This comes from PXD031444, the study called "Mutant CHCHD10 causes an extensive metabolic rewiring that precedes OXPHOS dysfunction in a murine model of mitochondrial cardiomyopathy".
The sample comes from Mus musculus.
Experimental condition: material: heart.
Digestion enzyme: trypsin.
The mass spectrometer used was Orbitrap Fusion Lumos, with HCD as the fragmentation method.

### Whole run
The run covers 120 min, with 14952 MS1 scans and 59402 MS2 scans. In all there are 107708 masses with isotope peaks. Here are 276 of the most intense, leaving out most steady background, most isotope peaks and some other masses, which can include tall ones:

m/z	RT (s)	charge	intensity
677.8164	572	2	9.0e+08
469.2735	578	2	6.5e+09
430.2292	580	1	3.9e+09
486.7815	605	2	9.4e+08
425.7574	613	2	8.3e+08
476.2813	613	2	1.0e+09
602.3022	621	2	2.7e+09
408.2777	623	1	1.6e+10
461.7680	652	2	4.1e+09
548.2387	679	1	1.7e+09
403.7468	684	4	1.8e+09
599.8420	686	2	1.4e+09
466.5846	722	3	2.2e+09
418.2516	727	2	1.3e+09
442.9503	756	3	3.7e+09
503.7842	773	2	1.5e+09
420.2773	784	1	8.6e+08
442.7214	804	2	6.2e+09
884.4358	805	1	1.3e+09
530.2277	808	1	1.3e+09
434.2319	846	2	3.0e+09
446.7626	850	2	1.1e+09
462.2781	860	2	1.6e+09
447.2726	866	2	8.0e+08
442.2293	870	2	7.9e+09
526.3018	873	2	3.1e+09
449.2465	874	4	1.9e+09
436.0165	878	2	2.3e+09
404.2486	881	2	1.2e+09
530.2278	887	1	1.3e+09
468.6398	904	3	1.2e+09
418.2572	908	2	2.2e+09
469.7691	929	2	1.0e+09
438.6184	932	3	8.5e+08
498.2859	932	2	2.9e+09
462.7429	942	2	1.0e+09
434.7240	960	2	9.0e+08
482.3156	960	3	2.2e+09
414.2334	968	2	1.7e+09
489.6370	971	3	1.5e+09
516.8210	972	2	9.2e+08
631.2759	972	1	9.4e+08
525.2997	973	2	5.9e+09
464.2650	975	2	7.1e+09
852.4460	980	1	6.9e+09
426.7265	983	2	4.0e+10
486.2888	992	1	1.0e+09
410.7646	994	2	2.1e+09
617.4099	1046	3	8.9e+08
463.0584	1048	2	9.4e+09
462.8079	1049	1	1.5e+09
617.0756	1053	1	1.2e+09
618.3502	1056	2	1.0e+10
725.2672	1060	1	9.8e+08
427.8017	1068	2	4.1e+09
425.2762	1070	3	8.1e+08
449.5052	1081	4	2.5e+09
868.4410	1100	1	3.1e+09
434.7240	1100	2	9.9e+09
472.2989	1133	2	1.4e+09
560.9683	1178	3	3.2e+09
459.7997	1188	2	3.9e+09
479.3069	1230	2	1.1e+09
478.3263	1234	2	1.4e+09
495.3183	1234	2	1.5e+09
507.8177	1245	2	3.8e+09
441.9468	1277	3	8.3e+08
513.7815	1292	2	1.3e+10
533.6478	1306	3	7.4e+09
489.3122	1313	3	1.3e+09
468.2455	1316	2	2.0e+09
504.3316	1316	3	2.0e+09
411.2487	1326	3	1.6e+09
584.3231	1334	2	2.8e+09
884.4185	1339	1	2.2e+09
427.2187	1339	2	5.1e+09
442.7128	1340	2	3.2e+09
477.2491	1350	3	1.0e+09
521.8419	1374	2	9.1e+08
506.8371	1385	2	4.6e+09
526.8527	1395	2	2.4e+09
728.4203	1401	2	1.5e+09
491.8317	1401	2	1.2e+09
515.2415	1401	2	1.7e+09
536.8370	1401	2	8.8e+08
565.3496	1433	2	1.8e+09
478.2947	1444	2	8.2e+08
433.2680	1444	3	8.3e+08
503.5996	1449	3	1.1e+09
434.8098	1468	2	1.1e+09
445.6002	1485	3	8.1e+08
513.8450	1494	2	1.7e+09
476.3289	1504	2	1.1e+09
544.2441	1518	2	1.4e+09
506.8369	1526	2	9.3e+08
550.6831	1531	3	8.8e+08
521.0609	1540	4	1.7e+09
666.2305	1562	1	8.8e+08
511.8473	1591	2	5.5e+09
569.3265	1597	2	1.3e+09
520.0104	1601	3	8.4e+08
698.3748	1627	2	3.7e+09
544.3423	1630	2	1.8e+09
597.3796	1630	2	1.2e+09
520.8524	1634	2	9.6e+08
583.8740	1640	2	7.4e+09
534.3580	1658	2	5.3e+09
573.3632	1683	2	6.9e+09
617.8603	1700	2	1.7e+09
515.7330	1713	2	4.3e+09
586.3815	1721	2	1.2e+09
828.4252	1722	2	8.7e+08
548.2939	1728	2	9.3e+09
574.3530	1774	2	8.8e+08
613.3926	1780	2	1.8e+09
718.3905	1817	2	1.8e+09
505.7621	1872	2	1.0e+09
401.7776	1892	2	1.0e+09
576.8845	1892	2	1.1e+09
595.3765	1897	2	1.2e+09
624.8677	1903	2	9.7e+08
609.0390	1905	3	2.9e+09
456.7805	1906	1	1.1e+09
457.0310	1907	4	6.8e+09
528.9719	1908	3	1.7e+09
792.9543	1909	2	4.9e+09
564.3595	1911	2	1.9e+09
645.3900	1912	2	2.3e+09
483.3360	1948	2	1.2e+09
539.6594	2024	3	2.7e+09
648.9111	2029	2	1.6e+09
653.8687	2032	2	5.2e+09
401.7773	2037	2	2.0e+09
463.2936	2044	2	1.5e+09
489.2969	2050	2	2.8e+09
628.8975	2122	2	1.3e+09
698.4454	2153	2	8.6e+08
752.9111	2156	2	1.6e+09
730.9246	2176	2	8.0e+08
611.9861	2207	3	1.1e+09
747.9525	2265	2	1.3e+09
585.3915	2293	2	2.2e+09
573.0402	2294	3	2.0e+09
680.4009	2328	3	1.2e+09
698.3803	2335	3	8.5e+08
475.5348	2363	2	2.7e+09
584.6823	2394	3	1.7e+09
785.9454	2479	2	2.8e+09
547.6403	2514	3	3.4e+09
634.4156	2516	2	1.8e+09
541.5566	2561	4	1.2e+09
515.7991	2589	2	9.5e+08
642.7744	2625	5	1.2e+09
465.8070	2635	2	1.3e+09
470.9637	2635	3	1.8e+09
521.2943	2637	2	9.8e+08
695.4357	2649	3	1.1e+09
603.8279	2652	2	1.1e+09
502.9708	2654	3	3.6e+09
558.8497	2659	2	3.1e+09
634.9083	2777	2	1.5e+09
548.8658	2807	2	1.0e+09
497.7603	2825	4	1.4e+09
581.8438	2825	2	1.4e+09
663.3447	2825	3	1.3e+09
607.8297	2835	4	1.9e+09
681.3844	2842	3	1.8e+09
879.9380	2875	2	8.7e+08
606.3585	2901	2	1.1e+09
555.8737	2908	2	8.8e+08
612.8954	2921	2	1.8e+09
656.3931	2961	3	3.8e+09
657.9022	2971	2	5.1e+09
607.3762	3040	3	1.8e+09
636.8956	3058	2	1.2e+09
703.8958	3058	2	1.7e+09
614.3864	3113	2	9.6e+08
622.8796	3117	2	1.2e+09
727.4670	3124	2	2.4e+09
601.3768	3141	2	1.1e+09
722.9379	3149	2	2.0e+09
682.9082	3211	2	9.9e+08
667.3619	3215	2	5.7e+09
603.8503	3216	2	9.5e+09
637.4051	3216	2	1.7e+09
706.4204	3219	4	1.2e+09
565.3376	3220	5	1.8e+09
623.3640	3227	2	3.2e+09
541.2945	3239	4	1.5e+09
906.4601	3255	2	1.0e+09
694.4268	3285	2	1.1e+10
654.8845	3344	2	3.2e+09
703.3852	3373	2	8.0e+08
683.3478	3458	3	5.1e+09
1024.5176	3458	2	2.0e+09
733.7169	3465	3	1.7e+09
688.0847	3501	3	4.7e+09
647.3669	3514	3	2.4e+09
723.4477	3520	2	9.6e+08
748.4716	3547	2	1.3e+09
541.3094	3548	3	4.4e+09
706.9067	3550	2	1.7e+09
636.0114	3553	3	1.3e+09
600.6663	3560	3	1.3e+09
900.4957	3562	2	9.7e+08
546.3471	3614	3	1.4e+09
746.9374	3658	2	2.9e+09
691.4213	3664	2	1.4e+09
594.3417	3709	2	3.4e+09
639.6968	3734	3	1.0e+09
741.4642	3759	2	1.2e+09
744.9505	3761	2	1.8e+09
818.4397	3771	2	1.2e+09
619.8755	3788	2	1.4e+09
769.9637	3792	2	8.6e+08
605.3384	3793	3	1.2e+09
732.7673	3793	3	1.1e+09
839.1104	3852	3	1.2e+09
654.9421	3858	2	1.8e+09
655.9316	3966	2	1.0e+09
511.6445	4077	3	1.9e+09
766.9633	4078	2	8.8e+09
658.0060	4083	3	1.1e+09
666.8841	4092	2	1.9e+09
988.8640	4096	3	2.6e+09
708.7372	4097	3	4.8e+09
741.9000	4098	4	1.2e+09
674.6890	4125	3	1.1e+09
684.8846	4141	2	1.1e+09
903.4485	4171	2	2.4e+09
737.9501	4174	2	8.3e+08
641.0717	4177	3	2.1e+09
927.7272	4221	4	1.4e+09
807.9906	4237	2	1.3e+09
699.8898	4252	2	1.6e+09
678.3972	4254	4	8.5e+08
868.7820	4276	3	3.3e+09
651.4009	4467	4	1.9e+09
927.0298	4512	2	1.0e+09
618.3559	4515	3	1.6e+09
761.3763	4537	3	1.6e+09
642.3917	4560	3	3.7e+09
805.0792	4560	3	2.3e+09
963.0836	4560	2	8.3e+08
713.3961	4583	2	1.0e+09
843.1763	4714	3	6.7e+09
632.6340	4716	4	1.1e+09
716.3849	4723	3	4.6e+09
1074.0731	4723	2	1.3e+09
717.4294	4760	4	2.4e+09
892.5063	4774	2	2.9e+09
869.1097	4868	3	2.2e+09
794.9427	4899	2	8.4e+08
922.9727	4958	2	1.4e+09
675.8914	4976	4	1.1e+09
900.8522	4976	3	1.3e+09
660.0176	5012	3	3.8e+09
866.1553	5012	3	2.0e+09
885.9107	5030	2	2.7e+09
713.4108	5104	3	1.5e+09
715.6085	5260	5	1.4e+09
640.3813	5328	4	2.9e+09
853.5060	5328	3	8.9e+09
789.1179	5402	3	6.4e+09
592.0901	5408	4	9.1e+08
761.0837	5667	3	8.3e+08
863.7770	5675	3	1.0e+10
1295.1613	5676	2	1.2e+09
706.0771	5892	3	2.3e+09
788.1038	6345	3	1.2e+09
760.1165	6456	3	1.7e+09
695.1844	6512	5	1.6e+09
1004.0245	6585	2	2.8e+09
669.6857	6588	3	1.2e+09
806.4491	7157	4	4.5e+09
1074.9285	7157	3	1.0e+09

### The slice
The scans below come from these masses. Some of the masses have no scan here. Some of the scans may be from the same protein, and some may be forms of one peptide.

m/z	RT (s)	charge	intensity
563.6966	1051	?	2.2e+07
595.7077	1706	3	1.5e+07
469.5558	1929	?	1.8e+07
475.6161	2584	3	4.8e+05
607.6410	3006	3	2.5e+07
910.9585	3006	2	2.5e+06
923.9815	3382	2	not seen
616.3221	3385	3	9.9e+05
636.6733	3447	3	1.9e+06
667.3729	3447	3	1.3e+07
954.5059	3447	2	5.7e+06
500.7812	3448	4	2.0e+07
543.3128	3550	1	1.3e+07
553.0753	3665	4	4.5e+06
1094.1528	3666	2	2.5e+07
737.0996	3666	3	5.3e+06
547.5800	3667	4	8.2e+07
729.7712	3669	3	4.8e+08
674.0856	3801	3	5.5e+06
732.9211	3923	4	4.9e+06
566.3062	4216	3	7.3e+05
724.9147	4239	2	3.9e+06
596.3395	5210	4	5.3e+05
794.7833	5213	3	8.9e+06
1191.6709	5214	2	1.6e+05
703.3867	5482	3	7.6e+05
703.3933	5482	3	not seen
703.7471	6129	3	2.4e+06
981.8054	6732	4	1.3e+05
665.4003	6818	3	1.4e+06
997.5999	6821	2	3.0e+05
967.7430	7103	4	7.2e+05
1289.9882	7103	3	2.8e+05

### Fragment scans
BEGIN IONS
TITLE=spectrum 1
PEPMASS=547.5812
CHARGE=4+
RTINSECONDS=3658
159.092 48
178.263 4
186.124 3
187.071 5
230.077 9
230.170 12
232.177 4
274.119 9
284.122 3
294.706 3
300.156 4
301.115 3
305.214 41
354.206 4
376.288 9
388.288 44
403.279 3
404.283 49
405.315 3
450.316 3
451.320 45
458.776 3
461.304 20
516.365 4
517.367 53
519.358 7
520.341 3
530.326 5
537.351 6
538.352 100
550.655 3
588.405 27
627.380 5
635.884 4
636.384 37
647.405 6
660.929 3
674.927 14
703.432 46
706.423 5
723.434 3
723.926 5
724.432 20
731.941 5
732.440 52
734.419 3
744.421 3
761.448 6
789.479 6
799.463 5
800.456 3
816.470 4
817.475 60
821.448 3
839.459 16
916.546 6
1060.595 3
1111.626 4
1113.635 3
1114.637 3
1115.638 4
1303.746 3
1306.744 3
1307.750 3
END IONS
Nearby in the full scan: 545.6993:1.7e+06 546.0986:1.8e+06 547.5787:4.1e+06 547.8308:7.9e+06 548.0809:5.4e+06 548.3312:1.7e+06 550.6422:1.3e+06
Plausible peptides:
1) (tmtpro)-VIADNVK(tmtpro)DWSK(tmtpro)	0.99
Source protein: Triosephosphate isomerase (Tpi1, P17751)
Peak annotations: 159.092 = imm W, 187.071 = internal-AD, 230.077 = internal-DN, 274.119 = internal-WS, 300.156 = internal-IAD, 301.115 = internal-ADN, 305.214 = intact tag, 354.206 = y3-NH3^2, 376.288 = a1, 404.283 = b1, 451.320 = y1, 517.367 = b2, 520.341 = y2-H2O, 538.352 = y2, 588.405 = b3, 627.380 = y5-H2O^2, 636.384 = y5^2, 647.405 = internal-VK(tmtpro)D, 674.927 = b7^2, 703.432 = b4, 706.423 = y3-H2O, 723.434 = b8-H2O^2, 723.926 = b8-NH3^2, 724.432 = y3, 732.440 = b8^2, 734.419 = internal-K(tmtpro)DW, 761.448 = internal-DNVK(tmtpro), 789.479 = a5, 799.463 = b5-H2O, 800.456 = y8^2, 816.470 = b9-H2O^2, 817.475 = b5, 821.448 = y4-H2O, 839.459 = y4, 916.546 = b6

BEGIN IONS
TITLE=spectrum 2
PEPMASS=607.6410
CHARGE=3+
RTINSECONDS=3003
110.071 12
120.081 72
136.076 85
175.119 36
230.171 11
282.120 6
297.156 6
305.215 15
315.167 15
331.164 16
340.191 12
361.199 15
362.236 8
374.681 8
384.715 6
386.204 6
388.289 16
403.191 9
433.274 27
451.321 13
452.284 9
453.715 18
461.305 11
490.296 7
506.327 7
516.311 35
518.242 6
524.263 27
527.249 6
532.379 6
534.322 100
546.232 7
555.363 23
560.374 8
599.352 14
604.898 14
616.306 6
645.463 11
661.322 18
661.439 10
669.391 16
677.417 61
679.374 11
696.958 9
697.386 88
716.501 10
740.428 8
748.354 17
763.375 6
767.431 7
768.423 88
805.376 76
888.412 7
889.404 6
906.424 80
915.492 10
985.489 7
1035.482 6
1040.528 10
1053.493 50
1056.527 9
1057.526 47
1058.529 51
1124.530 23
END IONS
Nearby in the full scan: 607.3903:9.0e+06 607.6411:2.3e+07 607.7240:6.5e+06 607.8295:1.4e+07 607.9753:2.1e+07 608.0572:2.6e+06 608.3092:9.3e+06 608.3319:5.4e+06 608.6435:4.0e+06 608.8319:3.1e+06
Plausible peptides:
1) (tmtpro)-GATYAFTGSHYWR	0.99
Source protein: Hemopexin (Hpx, Q91X72)
Peak annotations: 110.071 = imm H, 120.081 = imm F, 136.076 = imm Y, 175.119 = y1, 282.120 = internal-GSH, 305.215 = intact tag, 331.164 = y4^2, 361.199 = y2, 362.236 = b1, 374.681 = y5^2, 403.191 = y6^2, 433.274 = b2, 453.715 = y7^2, 506.327 = a3, 516.311 = b3-H2O, 518.242 = y8-H2O^2, 524.263 = y3, 527.249 = y8^2, 534.322 = b3, 661.322 = y4, 669.391 = a4, 679.374 = b4-H2O, 697.386 = b4, 740.428 = a5, 748.354 = y5, 768.423 = b5, 805.376 = y6, 888.412 = y7-H2O, 889.404 = y7-NH3, 906.424 = y7, 915.492 = b6, 1035.482 = y8-H2O, 1053.493 = y8, 1124.530 = y9

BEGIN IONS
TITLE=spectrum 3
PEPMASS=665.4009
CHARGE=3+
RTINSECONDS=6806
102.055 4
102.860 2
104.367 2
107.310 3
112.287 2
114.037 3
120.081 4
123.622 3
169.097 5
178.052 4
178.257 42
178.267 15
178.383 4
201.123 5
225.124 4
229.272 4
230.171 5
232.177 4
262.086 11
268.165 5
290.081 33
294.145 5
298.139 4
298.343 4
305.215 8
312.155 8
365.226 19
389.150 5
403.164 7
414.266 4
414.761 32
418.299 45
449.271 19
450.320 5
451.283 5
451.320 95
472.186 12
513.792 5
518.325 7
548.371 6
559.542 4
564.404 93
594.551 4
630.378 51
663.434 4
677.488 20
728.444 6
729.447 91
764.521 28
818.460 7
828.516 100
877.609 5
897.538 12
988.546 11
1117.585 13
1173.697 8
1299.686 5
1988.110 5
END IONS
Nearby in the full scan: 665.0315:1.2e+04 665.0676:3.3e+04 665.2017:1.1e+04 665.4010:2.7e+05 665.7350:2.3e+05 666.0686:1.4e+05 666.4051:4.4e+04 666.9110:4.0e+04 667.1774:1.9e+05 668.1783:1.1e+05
Plausible peptides:
1) (tmtpro)-LPDVVC(cam)ELSLLK(tmtpro)	0.99
Source protein: Leucine-rich repeat-containing protein 10 (Lrrc10, Q8K3W2)
Peak annotations: 102.055 = imm E, 201.123 = internal-LS, 262.086 = internal-C(cam)E-CO, 290.081 = internal-C(cam)E, 305.215 = intact tag, 312.155 = internal-PDV, 389.150 = internal-VC(cam)E, 403.164 = internal-C(cam)EL, 418.299 = b1, 451.320 = y1, 564.404 = y2, 630.378 = b3, 677.488 = y3, 729.447 = b4, 764.521 = y4, 828.516 = b5, 877.609 = y5, 988.546 = b6, 1117.585 = b7, 1299.686 = b9-H2O

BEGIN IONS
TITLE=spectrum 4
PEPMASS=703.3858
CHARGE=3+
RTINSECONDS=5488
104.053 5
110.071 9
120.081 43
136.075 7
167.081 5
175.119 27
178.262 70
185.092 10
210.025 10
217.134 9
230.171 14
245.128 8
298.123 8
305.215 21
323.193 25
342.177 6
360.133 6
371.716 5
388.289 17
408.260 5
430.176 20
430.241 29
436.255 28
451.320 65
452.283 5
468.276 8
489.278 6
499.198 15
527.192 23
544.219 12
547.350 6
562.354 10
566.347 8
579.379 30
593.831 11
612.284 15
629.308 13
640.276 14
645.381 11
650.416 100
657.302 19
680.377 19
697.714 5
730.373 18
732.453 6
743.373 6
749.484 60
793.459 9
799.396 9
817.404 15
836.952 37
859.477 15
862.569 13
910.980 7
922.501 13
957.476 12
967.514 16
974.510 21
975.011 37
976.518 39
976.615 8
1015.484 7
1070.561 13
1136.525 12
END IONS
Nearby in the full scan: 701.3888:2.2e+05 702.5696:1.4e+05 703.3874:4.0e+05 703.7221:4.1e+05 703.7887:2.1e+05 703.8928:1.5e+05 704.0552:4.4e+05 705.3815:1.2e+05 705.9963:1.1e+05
Plausible peptides:
1) (tmtpro)-MPFLEVIDVDRNSIR	0.99
Source protein: Leucine-rich repeat-containing protein 10 (Lrrc10, Q8K3W2)
Peak annotations: 104.053 = imm M, 120.081 = imm F, 175.119 = y1, 305.215 = intact tag, 323.193 = y5^2, 408.260 = a1, 430.241 = y7^2, 436.255 = b1, 489.278 = y4, 593.831 = y10^2, 645.381 = y5, 680.377 = b3, 697.714 = prec-NH3^3, 743.373 = y6-NH3, 793.459 = b4, 836.952 = y14^2, 859.477 = y7, 910.980 = b13^2, 922.501 = b5, 957.476 = y8-NH3, 967.514 = b14^2, 974.510 = y8, 1070.561 = y9-NH3

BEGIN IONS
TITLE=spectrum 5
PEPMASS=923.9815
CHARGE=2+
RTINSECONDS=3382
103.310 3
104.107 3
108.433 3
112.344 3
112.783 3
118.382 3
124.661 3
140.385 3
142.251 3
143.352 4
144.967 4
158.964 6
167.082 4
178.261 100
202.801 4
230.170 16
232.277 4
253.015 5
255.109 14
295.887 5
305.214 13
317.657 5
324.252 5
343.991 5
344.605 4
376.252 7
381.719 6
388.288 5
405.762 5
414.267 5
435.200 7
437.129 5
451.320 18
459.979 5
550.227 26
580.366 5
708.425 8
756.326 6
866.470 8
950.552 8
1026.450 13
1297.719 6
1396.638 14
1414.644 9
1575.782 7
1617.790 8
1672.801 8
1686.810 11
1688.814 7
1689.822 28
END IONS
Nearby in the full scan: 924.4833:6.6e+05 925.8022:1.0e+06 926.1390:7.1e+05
Plausible peptides:
1) DRYDSFIELQEK(tmtpro)	0.99
Source protein: Phenylalanine--tRNA ligase beta subunit (Farsb, Q9WUA2)
Peak annotations: 255.109 = b2-NH3, 305.214 = intact tag, 435.200 = b3, 451.320 = y1, 550.227 = b4, 580.366 = y2, 708.425 = y3, 866.470 = y11^2, 950.552 = y5, 1026.450 = b8, 1297.719 = y8, 1396.638 = b11

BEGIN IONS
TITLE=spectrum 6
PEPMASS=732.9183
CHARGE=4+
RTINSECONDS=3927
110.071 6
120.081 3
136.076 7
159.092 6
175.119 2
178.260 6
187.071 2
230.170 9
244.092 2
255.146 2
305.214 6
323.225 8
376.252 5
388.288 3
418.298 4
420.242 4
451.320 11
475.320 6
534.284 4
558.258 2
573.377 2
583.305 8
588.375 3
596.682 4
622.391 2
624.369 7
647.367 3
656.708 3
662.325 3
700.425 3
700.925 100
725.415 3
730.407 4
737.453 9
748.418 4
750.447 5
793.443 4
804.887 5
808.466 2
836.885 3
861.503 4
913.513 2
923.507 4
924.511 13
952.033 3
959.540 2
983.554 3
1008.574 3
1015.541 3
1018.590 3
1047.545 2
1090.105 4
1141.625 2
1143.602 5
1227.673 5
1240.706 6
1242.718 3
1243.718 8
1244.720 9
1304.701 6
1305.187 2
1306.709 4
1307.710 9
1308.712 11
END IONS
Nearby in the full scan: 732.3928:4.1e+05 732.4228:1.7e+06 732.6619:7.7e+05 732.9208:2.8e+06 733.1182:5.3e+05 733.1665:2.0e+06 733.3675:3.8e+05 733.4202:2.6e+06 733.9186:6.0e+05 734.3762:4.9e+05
Plausible peptides:
1) (tmtpro)-AVFQYIDENQDRYVK(tmtpro)K(tmtpro)	0.99
Source protein: Cytosolic non-specific dipeptidase (Cndp2, Q9D1A2)
Peak annotations: 120.081 = imm F, 136.076 = imm Y, 305.214 = intact tag, 376.252 = b1, 451.320 = y1, 475.320 = b2, 573.377 = y4^2, 596.682 = y9^3, 622.391 = b3, 750.447 = b4, 913.513 = b5, 952.033 = y10^2, 1008.574 = y11^2, 1090.105 = y12^2, 1141.625 = b7, 1227.673 = y14^2

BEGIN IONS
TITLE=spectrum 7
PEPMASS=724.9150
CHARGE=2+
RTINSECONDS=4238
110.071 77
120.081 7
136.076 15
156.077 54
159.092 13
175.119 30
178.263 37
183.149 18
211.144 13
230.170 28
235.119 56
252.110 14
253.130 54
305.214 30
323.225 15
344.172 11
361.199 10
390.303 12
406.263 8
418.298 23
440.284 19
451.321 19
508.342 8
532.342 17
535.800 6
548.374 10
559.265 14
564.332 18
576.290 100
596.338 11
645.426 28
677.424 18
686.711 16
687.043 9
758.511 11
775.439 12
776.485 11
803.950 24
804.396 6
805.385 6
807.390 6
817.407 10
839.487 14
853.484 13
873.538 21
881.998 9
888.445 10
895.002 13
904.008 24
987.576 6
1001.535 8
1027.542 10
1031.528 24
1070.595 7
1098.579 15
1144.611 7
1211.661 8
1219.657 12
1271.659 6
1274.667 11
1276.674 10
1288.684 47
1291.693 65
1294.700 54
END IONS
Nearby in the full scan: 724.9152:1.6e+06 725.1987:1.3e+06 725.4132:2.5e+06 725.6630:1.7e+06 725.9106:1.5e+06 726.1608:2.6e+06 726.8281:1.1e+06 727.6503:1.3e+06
Plausible peptides:
1) (tmtpro)-INIIDNTWR	0.99
Source protein: Metaxin (Mtx3, D3YTP3)
Peak annotations: 159.092 = imm W, 175.119 = y1, 305.214 = intact tag, 344.172 = y2-NH3, 361.199 = y2, 390.303 = a1, 418.298 = b1, 532.342 = b2, 559.265 = y4-NH3, 576.290 = y4, 645.426 = b3, 758.511 = b4, 804.396 = y6, 873.538 = b5, 987.576 = b6, 1031.528 = y8

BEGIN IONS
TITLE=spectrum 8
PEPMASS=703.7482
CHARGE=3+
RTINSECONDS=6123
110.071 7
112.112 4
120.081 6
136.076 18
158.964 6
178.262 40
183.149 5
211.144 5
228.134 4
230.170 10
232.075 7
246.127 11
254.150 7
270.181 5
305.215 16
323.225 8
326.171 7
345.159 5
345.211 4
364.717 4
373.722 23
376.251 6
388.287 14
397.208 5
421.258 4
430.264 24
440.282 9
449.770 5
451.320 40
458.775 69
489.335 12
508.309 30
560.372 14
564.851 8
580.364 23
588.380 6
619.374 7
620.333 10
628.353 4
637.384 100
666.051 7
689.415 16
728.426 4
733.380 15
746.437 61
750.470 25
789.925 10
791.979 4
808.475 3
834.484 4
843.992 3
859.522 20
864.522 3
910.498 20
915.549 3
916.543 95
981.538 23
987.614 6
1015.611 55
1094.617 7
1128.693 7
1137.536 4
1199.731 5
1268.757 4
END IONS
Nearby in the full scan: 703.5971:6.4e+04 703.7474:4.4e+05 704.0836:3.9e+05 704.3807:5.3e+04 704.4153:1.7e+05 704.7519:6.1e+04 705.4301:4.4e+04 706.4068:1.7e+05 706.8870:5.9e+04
Plausible peptides:
1) (tmtpro)-ALAEGLGVIAC(cam)IGEK(tmtpro)	0.99
Source protein: Triosephosphate isomerase (Tpi1, P17751)
Peak annotations: 228.134 = internal-GLG, 232.075 = internal-AC(cam), 270.181 = internal-LGV, 305.215 = intact tag, 345.159 = internal-IAC(cam), 376.251 = b1, 451.320 = y1, 489.335 = b2, 560.372 = b3, 580.364 = y2, 619.374 = y3-H2O, 637.384 = y3, 689.415 = b4, 728.426 = b5-H2O, 746.437 = b5, 750.470 = y4, 859.522 = b6, 910.498 = y5, 916.543 = b7, 981.538 = y6, 987.614 = a8, 1015.611 = b8, 1094.617 = y7, 1128.693 = b9, 1199.731 = b10

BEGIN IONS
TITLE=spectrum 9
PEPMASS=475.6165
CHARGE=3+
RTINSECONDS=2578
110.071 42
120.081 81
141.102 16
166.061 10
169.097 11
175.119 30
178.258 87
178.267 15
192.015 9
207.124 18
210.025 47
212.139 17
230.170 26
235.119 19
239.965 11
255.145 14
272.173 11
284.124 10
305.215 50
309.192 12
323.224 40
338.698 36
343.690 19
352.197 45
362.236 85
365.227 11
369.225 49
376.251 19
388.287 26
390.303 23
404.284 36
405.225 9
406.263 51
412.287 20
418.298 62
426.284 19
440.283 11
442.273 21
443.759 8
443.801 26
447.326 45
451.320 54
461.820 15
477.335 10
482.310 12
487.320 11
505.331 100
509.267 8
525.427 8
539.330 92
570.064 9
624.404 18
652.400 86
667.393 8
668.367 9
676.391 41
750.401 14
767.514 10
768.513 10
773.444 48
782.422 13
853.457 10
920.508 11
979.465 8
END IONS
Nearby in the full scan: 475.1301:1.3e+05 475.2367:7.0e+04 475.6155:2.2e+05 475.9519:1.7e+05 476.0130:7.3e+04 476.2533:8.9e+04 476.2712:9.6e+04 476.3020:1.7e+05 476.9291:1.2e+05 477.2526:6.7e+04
Plausible peptides:
1) (tmtpro)-TVFPHGLPPR	0.99
Source protein: Small ribosomal subunit protein mS29 (Dap3, Q9ER88)
Peak annotations: 110.071 = imm H, 120.081 = imm F, 175.119 = y1, 207.124 = internal-PH-CO, 235.119 = internal-PH, 255.145 = y2-NH3, 272.173 = y2, 305.215 = intact tag, 338.698 = y6^2, 352.197 = y3-NH3, 369.225 = y3, 405.225 = internal-PHGL, 406.263 = b1, 443.759 = b5^2, 477.335 = a2, 482.310 = y4, 487.320 = b2-H2O, 505.331 = b2, 539.330 = y5, 624.404 = a3, 652.400 = b3, 676.391 = y6, 773.444 = y7, 920.508 = y8

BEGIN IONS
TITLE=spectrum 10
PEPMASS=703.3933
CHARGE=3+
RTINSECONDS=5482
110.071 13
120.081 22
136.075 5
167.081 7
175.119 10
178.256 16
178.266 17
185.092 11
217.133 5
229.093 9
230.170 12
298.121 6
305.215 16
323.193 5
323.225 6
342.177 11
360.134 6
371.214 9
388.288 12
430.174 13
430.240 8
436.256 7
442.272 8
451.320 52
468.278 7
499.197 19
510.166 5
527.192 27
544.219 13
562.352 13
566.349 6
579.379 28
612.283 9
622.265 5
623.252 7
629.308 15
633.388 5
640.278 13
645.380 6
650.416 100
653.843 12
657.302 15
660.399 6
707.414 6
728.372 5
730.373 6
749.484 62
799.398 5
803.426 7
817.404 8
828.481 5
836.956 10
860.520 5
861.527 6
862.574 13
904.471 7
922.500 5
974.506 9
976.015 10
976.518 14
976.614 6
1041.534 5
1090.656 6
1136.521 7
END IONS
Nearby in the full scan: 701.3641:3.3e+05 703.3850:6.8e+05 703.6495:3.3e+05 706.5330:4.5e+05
Same precursor as scan 4 and at about the same time. Shared peaks include scan 4's b1, b5, y1, y5, y5^2, y7^2, y8 and y14^2.
Plausible peptides:
1) (tmtpro)-MPFLEVIDVDRNSIR	0.90
Source protein: Leucine-rich repeat-containing protein 10 (Lrrc10, Q8K3W2)
Peak annotations: 120.081 = imm F, 175.119 = y1, 305.215 = intact tag, 323.193 = y5^2, 430.240 = y7^2, 436.256 = b1, 645.380 = y5, 836.956 = y14^2, 922.500 = b5, 974.506 = y8

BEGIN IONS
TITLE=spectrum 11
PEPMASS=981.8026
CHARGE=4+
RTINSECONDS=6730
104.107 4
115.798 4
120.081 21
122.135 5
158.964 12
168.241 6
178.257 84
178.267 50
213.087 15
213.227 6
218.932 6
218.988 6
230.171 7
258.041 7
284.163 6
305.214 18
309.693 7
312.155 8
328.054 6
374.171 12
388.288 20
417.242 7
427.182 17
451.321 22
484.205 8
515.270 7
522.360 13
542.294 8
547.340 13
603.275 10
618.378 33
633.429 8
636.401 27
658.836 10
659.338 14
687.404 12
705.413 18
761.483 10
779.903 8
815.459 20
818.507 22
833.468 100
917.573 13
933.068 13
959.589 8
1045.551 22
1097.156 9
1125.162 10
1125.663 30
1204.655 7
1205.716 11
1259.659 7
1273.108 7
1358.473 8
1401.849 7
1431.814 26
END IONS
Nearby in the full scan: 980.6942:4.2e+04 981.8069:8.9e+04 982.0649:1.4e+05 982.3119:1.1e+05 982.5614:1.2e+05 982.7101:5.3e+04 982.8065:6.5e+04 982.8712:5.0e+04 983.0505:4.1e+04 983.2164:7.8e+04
Plausible peptides:
1) (tmtpro)-ELASQPDVDGFLVGGASLK(tmtpro)PEFVD(-h2o)IINAK(tmtpro)	0.35
2) something else	0.65
Source protein: Triosephosphate isomerase (Tpi1, P17751), if the peptide is right
Peak annotations: 120.081 = imm F, 213.087 = internal-PD, 305.214 = intact tag, 312.155 = internal-PDV, 374.171 = internal-PEF, 427.182 = internal-PDVD, 451.321 = y1, 484.205 = internal-PDVDG, 522.360 = y2, 547.340 = b2, 618.378 = b3, 633.429 = internal-SLK(tmtpro), 636.401 = y3, 687.404 = b4-H2O, 705.413 = b4, 815.459 = b5-H2O, 833.468 = b5, 959.589 = y6, 1045.551 = b7, 1125.162 = y16^2, 1205.716 = y8, 1259.659 = b9, 1431.814 = y10

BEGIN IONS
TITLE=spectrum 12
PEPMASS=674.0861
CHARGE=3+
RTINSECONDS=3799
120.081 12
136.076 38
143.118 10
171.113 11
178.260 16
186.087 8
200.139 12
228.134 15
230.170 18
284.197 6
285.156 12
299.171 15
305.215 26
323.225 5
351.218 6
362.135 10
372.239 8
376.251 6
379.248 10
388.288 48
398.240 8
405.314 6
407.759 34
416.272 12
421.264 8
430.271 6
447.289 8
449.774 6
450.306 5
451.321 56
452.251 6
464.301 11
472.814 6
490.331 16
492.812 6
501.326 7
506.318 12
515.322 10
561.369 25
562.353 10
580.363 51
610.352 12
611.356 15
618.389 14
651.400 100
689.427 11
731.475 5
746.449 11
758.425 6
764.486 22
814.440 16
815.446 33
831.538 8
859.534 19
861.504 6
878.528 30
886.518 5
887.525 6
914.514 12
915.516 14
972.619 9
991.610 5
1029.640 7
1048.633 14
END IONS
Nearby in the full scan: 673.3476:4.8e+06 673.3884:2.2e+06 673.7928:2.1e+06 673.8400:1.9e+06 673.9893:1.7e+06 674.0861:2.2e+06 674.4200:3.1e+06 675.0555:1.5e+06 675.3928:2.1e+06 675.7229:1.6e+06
Plausible peptides:
1) (tmtpro)-EIINRVIARAEK(tmtpro)	0.80
2) something else	0.20
Source protein: Rabphilin-3A (Rph3a, P47708), if the peptide is right
Peak annotations: 284.197 = internal-VIA, 305.215 = intact tag, 451.321 = y1, 506.318 = b6-H2O^2, 515.322 = b6^2, 562.353 = y2-H2O, 580.363 = y2, 651.400 = y3, 861.504 = y5-NH3, 878.528 = y5, 991.610 = y6, 1029.640 = b6

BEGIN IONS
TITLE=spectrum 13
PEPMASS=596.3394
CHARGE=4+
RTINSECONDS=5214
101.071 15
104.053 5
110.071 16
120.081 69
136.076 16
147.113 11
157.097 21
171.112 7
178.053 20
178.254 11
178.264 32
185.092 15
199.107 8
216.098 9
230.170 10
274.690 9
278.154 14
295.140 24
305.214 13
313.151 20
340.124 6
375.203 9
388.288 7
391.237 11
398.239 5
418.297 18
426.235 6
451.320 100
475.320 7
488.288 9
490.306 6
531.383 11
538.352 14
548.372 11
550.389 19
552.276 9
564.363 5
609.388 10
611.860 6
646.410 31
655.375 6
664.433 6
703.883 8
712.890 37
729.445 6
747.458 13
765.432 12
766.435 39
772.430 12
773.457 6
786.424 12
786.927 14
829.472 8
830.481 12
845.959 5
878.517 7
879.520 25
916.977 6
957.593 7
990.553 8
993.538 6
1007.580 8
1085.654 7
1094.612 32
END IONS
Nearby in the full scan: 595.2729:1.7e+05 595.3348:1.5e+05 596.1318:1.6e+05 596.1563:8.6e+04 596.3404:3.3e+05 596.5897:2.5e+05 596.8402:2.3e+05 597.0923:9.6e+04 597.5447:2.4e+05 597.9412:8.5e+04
Plausible peptides:
1) (tmtpro)-ILDTPLQHSDFFNVK(tmtpro)	0.99
Source protein: Small ribosomal subunit protein uS2m (Mrps2, Q924T2)
Peak annotations: 101.071 = imm Q, 110.071 = imm H, 120.081 = imm F, 305.214 = intact tag, 340.124 = internal-HSD, 418.297 = b1, 451.320 = y1, 531.383 = b2, 550.389 = y2, 611.860 = b8^2, 646.410 = b3, 655.375 = b9^2, 664.433 = y3, 703.883 = b10-H2O^2, 712.890 = b10^2, 729.445 = b4-H2O, 747.458 = b4, 786.424 = b11^2, 786.927 = b11^2 13C, 916.977 = b13^2, 957.593 = b6, 1085.654 = b7

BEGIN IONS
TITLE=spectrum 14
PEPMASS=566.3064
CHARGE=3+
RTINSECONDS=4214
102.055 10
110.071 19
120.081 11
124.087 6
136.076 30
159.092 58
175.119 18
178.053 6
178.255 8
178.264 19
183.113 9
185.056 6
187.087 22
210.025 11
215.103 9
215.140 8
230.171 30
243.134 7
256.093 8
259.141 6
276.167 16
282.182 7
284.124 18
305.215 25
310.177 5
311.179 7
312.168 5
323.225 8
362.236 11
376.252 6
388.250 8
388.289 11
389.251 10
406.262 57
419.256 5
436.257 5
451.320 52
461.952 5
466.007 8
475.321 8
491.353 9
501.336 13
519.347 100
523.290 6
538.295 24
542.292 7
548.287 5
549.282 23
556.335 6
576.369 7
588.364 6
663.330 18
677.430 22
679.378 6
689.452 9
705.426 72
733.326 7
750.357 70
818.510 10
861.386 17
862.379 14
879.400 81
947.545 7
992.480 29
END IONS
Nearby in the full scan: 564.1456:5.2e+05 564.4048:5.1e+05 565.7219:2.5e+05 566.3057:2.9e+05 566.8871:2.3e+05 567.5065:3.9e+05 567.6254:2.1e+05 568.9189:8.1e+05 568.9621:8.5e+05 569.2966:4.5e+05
Plausible peptides:
1) (tmtpro)-TLWLESNC(cam)LTR	0.99
Source protein: Leucine-rich repeat-containing protein 10 (Lrrc10, Q8K3W2)
Peak annotations: 102.055 = imm E, 159.092 = imm W, 175.119 = y1, 215.140 = internal-LT, 243.134 = internal-LE, 259.141 = y2-NH3, 276.167 = y2, 305.215 = intact tag, 389.251 = y3, 406.262 = b1, 491.353 = a2, 501.336 = b2-H2O, 519.347 = b2, 549.282 = y4, 663.330 = y5, 677.430 = a3, 705.426 = b3, 733.326 = y6-NH3, 750.357 = y6, 818.510 = b4, 861.386 = y7-H2O, 862.379 = y7-NH3, 879.400 = y7, 947.545 = b5, 992.480 = y8

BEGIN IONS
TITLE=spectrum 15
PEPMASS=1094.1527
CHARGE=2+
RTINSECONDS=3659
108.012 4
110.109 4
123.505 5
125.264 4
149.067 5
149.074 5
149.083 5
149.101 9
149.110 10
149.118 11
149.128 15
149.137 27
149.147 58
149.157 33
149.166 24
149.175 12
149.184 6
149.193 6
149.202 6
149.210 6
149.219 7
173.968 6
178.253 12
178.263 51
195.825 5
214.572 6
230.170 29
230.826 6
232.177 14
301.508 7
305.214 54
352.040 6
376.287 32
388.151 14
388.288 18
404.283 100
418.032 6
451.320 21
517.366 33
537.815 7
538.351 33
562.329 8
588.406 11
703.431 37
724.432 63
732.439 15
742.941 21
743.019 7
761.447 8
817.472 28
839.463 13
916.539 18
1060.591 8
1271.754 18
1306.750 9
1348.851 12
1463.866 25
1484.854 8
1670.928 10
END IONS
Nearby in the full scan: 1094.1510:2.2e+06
Same neutral mass as scan 1, in a different charge state and at about the same time. The peaks in common include that scan's b4, b5, b6, b8^2, y1, y2, y3 and y4.
Plausible peptides:
1) (tmtpro)-VIADNVK(tmtpro)DWSK(tmtpro)	0.99
Source protein: Triosephosphate isomerase (Tpi1, P17751)
Peak annotations: 305.214 = intact tag, 376.287 = a1, 404.283 = b1, 451.320 = y1, 517.366 = b2, 538.351 = y2, 588.406 = b3, 703.431 = b4, 724.432 = y3, 732.439 = b8^2, 742.941 = y7^2, 761.447 = internal-DNVK(tmtpro), 817.472 = b5, 839.463 = y4, 916.539 = b6, 1271.754 = y5, 1348.851 = b7, 1463.866 = b8, 1484.854 = y7, 1670.928 = y9

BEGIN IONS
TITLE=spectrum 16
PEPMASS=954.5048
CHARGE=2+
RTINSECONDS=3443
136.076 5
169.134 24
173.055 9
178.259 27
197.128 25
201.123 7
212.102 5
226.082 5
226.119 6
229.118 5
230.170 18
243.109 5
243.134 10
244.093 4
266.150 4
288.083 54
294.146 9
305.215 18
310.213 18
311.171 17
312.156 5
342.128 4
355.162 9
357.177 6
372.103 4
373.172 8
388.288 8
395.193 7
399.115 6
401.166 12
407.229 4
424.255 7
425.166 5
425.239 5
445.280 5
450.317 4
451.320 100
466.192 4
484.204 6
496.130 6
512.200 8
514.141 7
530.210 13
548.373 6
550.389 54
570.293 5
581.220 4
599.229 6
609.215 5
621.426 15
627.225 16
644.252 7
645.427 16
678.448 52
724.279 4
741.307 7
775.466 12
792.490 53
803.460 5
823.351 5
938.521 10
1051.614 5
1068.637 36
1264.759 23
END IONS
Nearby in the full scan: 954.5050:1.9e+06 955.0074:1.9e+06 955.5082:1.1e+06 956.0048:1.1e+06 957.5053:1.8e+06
Plausible peptides:
1) DGDLENPVLYNGAVK(tmtpro)	0.99
Source protein: Endoplasmic reticulum resident protein 29 (Erp29, P57759)
Peak annotations: 136.076 = imm Y, 169.134 = internal-PV-CO, 173.055 = b2, 197.128 = internal-PV, 201.123 = internal-DL-CO, 212.102 = internal-NP, 226.082 = internal-EN-H2O, 229.118 = internal-DL, 243.109 = internal-NGA, 243.134 = internal-LE, 244.093 = internal-EN, 288.083 = b3, 305.215 = intact tag, 310.213 = internal-PVL, 311.171 = internal-NPV, 357.177 = internal-LEN, 373.172 = a4, 401.166 = b4, 424.255 = internal-NPVL, 451.320 = y1, 512.200 = b5-H2O, 530.210 = b5, 550.389 = y2, 621.426 = y3, 627.225 = b6-NH3, 644.252 = b6, 678.448 = y4, 724.279 = b7-NH3, 741.307 = b7, 775.466 = y5-NH3, 792.490 = y5, 823.351 = b8-NH3, 938.521 = y6-NH3, 1051.614 = y7-NH3, 1068.637 = y7, 1264.759 = y9

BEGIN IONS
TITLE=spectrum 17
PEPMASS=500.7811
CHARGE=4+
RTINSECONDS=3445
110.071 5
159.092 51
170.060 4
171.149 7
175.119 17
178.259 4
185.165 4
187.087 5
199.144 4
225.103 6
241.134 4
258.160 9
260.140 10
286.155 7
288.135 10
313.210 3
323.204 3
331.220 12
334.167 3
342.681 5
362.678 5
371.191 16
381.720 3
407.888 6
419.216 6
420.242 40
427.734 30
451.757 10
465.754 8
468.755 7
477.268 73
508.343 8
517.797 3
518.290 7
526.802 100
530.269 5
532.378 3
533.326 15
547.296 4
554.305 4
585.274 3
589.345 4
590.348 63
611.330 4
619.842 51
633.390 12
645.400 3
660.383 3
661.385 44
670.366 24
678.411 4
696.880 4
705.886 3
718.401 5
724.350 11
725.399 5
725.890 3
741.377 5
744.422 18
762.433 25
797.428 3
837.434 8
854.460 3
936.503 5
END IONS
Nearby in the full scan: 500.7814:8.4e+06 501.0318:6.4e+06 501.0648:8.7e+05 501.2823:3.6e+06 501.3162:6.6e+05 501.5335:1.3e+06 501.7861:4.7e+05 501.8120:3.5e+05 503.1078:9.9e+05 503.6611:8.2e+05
Plausible peptides:
1) (tmtpro)-DLGATWVVLGHSERR	0.99
Source protein: Triosephosphate isomerase (Tpi1, P17751)
Peak annotations: 110.071 = imm H, 159.092 = imm W, 171.149 = internal-VV-CO, 175.119 = y1, 199.144 = internal-VV, 258.160 = internal-WV-CO, 260.140 = internal-TW-CO, 286.155 = internal-WV, 288.135 = internal-TW, 313.210 = y2-H2O, 331.220 = y2, 334.167 = y5-NH3^2, 342.681 = y5^2, 362.678 = y6-NH3^2, 371.191 = y6^2, 419.216 = y7-NH3^2, 420.242 = b1, 427.734 = y7^2, 468.755 = y8-NH3^2, 477.268 = y8^2, 517.797 = y9-H2O^2, 518.290 = y9-NH3^2, 526.802 = y9^2, 530.269 = y4-NH3, 533.326 = b2, 547.296 = y4, 590.348 = b3, 611.330 = y10-NH3^2, 619.842 = y10^2, 633.390 = a4, 661.385 = b4, 670.366 = y11^2, 696.880 = y12-H2O^2, 705.886 = y12^2, 718.401 = b11-H2O^2, 724.350 = y6-NH3, 741.377 = y6, 744.422 = b5-H2O, 762.433 = b5, 837.434 = y7-NH3, 854.460 = y7, 936.503 = y8-NH3

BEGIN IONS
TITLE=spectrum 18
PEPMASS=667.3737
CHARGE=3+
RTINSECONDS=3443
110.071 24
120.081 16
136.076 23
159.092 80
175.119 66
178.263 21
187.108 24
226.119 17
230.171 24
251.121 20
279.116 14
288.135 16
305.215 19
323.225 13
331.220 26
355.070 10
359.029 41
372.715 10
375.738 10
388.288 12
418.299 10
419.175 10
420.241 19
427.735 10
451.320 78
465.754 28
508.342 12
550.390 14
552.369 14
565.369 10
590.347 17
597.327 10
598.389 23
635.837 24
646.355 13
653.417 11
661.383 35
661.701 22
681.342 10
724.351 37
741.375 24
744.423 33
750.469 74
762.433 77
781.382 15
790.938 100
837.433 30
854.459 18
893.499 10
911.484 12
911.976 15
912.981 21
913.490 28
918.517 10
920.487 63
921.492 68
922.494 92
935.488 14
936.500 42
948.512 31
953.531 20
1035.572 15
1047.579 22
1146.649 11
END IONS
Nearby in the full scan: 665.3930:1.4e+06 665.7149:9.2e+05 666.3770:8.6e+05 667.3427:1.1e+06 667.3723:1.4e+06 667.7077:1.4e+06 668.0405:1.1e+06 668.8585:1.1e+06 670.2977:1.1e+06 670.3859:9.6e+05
The same neutral mass as scan 17, in a different charge state and at about the same time. The peaks in common include scan 17's b3, b4, b5, y1, y2, y6, y7 and y7^2.
Plausible peptides:
1) (tmtpro)-DLGATWVVLGHSERR	0.99
Source protein: Triosephosphate isomerase (Tpi1, P17751)
Peak annotations: 110.071 = imm H, 159.092 = imm W, 175.119 = y1, 288.135 = internal-TW, 305.215 = intact tag, 331.220 = y2, 420.241 = b1, 427.735 = y7^2, 590.347 = b3, 661.383 = b4, 661.701 = prec-NH3^3, 724.351 = y6-NH3, 741.375 = y6, 744.423 = b5-H2O, 762.433 = b5, 790.938 = y14^2, 837.433 = y7-NH3, 854.459 = y7, 913.490 = b14^2, 936.500 = y8-NH3, 948.512 = b6, 953.531 = y8, 1035.572 = y9-NH3, 1047.579 = b7, 1146.649 = b8

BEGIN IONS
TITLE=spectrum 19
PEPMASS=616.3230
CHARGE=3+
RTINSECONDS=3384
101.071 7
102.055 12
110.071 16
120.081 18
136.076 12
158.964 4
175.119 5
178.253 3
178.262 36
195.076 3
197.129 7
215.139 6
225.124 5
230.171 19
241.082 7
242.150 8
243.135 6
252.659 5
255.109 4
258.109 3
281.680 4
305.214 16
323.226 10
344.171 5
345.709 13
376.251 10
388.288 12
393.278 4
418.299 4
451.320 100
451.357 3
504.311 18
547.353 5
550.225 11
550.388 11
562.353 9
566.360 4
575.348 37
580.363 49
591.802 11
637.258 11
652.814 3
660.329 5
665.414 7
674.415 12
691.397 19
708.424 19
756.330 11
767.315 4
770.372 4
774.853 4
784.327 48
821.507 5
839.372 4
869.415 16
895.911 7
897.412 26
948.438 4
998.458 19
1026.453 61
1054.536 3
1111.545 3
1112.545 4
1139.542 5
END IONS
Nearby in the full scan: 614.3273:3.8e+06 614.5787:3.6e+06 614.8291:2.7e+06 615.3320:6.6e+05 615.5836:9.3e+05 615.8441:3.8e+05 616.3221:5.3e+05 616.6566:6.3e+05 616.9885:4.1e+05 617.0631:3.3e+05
Same neutral mass as scan 5, at another charge and at about the same time. The peaks in common include that scan's b4, b8, y1, y2 and y3.
Plausible peptides:
1) DRYDSFIELQEK(tmtpro)	0.99
Source protein: Phenylalanine--tRNA ligase beta subunit (Farsb, Q9WUA2)
Peak annotations: 101.071 = imm Q, 102.055 = imm E, 120.081 = imm F, 136.076 = imm Y, 215.139 = internal-IE-CO, 225.124 = internal-IE-H2O, 242.150 = internal-LQ, 243.135 = internal-IE, 255.109 = b2-NH3, 258.109 = internal-QE, 281.680 = y2-H2O^2, 305.214 = intact tag, 345.709 = y3-H2O^2, 451.320 = y1, 550.225 = b4, 562.353 = y2-H2O, 580.363 = y2, 637.258 = b5, 691.397 = y3-NH3, 708.424 = y3, 756.330 = a6, 784.327 = b6, 821.507 = y4, 869.415 = a7, 897.412 = b7, 998.458 = a8, 1026.453 = b8, 1111.545 = a9, 1112.545 = a9 13C, 1139.542 = b9

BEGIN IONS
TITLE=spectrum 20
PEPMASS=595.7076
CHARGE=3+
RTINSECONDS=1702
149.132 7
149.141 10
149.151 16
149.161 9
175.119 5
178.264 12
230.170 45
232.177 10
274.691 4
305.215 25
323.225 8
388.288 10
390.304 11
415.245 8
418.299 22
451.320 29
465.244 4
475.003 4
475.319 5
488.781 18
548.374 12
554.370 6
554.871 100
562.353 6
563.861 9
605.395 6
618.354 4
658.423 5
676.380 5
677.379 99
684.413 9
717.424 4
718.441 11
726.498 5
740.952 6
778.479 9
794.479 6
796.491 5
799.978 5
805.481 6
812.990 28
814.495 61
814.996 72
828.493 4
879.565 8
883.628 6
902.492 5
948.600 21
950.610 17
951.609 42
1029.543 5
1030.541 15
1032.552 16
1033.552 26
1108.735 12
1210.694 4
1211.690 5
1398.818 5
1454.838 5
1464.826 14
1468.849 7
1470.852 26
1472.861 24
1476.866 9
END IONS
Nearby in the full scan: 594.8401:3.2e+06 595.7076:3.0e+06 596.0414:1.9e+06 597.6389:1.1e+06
Plausible peptides:
1) (tmtpro)-LGSDPQK(tmtpro)K(tmtpro)	0.99
Source protein: Cytosolic non-specific dipeptidase (Cndp2, Q9D1A2)
Peak annotations: 305.215 = intact tag, 390.304 = a1, 418.299 = b1, 451.320 = y1, 475.319 = b2, 554.871 = y4^2, 562.353 = b3, 658.423 = internal-PQK(tmtpro), 677.379 = b4, 684.413 = y7^2, 883.628 = y2, 902.492 = b6, 1108.735 = y4

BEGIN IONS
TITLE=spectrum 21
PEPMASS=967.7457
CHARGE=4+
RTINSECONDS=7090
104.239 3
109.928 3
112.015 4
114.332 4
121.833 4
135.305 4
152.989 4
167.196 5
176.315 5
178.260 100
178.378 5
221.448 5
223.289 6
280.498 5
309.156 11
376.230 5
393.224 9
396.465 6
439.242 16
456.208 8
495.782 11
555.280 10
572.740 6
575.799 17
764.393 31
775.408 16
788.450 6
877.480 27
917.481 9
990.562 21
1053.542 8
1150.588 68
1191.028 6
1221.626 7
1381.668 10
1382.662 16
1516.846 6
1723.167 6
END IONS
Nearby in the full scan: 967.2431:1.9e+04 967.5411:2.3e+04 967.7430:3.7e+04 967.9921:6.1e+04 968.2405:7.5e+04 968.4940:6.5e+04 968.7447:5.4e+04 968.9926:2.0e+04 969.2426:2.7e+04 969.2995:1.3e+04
Plausible peptides:
1) (tmtpro)-C(cam)LGELIC(cam)TLNAANVPAGTEVVC(cam)APPTAYIDFAR	0.90
Source protein: Triosephosphate isomerase (Tpi1, P17751)
Peak annotations: 393.224 = y3, 456.208 = internal-PAGTE, 555.280 = internal-PAGTEV, 575.799 = y10^2, 764.393 = b4, 877.480 = b5, 990.562 = b6, 1053.542 = y9, 1150.588 = b7, 1221.626 = y11, 1381.668 = y12, 1382.662 = y12 13C

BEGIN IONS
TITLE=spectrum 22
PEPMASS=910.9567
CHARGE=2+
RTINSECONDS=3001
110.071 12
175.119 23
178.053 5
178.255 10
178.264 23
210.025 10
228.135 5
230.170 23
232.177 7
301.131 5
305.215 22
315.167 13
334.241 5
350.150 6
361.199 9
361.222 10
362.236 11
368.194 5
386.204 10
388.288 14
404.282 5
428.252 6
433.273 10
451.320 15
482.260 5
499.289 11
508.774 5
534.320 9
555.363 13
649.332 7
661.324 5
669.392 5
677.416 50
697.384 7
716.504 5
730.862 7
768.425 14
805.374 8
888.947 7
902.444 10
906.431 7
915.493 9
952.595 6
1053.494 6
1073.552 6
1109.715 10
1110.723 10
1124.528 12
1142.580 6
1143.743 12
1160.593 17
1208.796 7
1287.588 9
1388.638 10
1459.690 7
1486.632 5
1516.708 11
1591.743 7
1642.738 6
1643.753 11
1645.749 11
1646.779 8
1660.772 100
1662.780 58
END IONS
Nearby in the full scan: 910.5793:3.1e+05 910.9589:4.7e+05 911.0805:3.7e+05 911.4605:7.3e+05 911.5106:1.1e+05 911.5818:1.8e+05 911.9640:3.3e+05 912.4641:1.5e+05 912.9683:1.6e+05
The same neutral mass as scan 2, at another charge and at about the same time. Recurring here: scan 2's b6, y1, y2, y4, y6, y7, y8 and y9.
Plausible peptides:
1) (tmtpro)-GATYAFTGSHYWR	0.99
Source protein: Hemopexin (Hpx, Q91X72)
Peak annotations: 110.071 = imm H, 175.119 = y1, 305.215 = intact tag, 334.241 = a1, 361.199 = y2, 362.236 = b1, 433.273 = b2, 534.320 = b3, 649.332 = b10^2, 661.324 = y4, 669.392 = a4, 697.384 = b4, 730.862 = b11^2, 768.425 = b5, 805.374 = y6, 902.444 = prec-NH3^2, 906.431 = y7, 915.493 = b6, 1053.494 = y8, 1073.552 = b8, 1124.528 = y9, 1142.580 = b9-H2O, 1160.593 = b9, 1287.588 = y10, 1388.638 = y11, 1459.690 = y12, 1646.779 = b12

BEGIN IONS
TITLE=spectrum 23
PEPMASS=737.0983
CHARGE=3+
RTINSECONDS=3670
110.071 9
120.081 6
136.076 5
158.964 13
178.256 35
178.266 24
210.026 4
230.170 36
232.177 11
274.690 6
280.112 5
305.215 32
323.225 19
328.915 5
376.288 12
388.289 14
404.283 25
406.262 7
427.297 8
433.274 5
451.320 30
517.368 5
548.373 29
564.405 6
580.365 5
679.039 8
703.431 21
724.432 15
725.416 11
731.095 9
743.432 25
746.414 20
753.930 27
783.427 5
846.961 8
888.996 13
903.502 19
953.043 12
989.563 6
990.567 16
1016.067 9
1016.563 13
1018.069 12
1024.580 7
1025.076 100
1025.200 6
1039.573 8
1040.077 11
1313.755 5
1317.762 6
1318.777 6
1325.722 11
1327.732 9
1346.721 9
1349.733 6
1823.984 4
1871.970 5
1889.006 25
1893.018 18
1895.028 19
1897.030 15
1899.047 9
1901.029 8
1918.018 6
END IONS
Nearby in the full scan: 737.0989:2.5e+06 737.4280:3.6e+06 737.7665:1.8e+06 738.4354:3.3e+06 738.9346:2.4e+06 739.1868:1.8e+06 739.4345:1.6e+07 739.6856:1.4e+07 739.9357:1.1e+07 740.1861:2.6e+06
Against scan 1, this peptide measures about 21.98 Da heavier. Shared peaks include that scan's b1, b2, b4, y1 and y3. Shifted by that mass, divided by the ion's charge: that scan's b8^2 to 743.432.
Plausible peptides:
1) (tmtpro)-VIADNVK(tmtpro)DWSK(tmtpro) with a sodium ion in place of a proton (+21.982 Da) (unlocalised)	0.90
Source protein: Triosephosphate isomerase (Tpi1, P17751)
Peak annotations: 305.215 = intact tag, 376.288 = a1, 404.283 = b1, 451.320 = y1, 517.368 = b2, 703.431 = b4, 724.432 = y3, 731.095 = prec-H2O^3, 743.432 = b8^2, 753.930 = y7^2, 783.427 = internal-NVK(tmtpro)D(na), 846.961 = y9^2, 903.502 = y10^2

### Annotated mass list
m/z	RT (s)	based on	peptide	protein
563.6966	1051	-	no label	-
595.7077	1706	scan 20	(tmtpro)-LGSDPQK(tmtpro)K(tmtpro)	Cndp2
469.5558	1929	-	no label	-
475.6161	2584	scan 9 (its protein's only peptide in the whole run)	(tmtpro)-TVFPHGLPPR	Dap3 (rests on one peptide)
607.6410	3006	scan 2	(tmtpro)-GATYAFTGSHYWR	Hpx
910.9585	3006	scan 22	(tmtpro)-GATYAFTGSHYWR	Hpx
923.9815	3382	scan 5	DRYDSFIELQEK(tmtpro)	Farsb
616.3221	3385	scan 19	DRYDSFIELQEK(tmtpro)	Farsb
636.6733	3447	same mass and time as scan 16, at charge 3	DGDLENPVLYNGAVK(tmtpro)	Erp29
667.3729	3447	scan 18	(tmtpro)-DLGATWVVLGHSERR	Tpi1
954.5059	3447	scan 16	DGDLENPVLYNGAVK(tmtpro)	Erp29
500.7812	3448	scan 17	(tmtpro)-DLGATWVVLGHSERR	Tpi1
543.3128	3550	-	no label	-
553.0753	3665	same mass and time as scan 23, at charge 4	(tmtpro)-VIADNVK(tmtpro)DWSK(tmtpro) with a sodium ion in place of a proton (+21.982 Da) (unlocalised)	Tpi1
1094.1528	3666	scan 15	(tmtpro)-VIADNVK(tmtpro)DWSK(tmtpro)	Tpi1
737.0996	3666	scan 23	(tmtpro)-VIADNVK(tmtpro)DWSK(tmtpro) with a sodium ion in place of a proton (+21.982 Da) (unlocalised)	Tpi1
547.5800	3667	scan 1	(tmtpro)-VIADNVK(tmtpro)DWSK(tmtpro)	Tpi1
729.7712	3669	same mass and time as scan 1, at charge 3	(tmtpro)-VIADNVK(tmtpro)DWSK(tmtpro)	Tpi1
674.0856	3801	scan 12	(tmtpro)-EIINRVIARAEK(tmtpro) (uncertain)	Rph3a, if the peptide is right
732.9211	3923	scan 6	(tmtpro)-AVFQYIDENQDRYVK(tmtpro)K(tmtpro)	Cndp2
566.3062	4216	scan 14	(tmtpro)-TLWLESNC(cam)LTR	Lrrc10
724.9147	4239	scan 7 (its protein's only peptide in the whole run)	(tmtpro)-INIIDNTWR	Mtx3 (rests on one peptide)
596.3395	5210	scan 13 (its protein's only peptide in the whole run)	(tmtpro)-ILDTPLQHSDFFNVK(tmtpro)	Mrps2 (rests on one peptide)
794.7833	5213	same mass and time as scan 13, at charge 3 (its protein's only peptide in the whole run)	(tmtpro)-ILDTPLQHSDFFNVK(tmtpro)	Mrps2 (rests on one peptide)
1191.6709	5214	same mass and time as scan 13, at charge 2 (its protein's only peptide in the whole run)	(tmtpro)-ILDTPLQHSDFFNVK(tmtpro)	Mrps2 (rests on one peptide)
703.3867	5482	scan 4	(tmtpro)-MPFLEVIDVDRNSIR	Lrrc10
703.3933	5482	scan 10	(tmtpro)-MPFLEVIDVDRNSIR	Lrrc10
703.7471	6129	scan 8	(tmtpro)-ALAEGLGVIAC(cam)IGEK(tmtpro)	Tpi1
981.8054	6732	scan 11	(tmtpro)-ELASQPDVDGFLVGGASLK(tmtpro)PEFVD(-h2o)IINAK(tmtpro) (only a guess)	Tpi1, if the peptide is right
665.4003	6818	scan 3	(tmtpro)-LPDVVC(cam)ELSLLK(tmtpro)	Lrrc10
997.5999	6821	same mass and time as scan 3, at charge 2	(tmtpro)-LPDVVC(cam)ELSLLK(tmtpro)	Lrrc10
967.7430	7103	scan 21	(tmtpro)-C(cam)LGELIC(cam)TLNAANVPAGTEVVC(cam)APPTAYIDFAR	Tpi1
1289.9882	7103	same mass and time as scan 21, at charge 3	(tmtpro)-C(cam)LGELIC(cam)TLNAANVPAGTEVVC(cam)APPTAYIDFAR	Tpi1

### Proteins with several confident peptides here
- Scans 1, 8, 15, 17, 18, 21 and 23: 4 peptides of Triosephosphate isomerase (Tpi1, P17751). These scans cover residues 21-53, 86-100, 117-131 and 150-160 of its 249 residues. Scan 11 may belong here too.
- Scans 3, 4, 10 and 14: 3 peptides of Leucine-rich repeat-containing protein 10 (Lrrc10, Q8K3W2). These scans cover residues 125-147 and 189-203 of its 274 residues.
- Scans 6 and 20: 2 peptides of Cytosolic non-specific dipeptidase (Cndp2, Q9D1A2). These scans cover residues 6-21 and 85-92 of its 475 residues.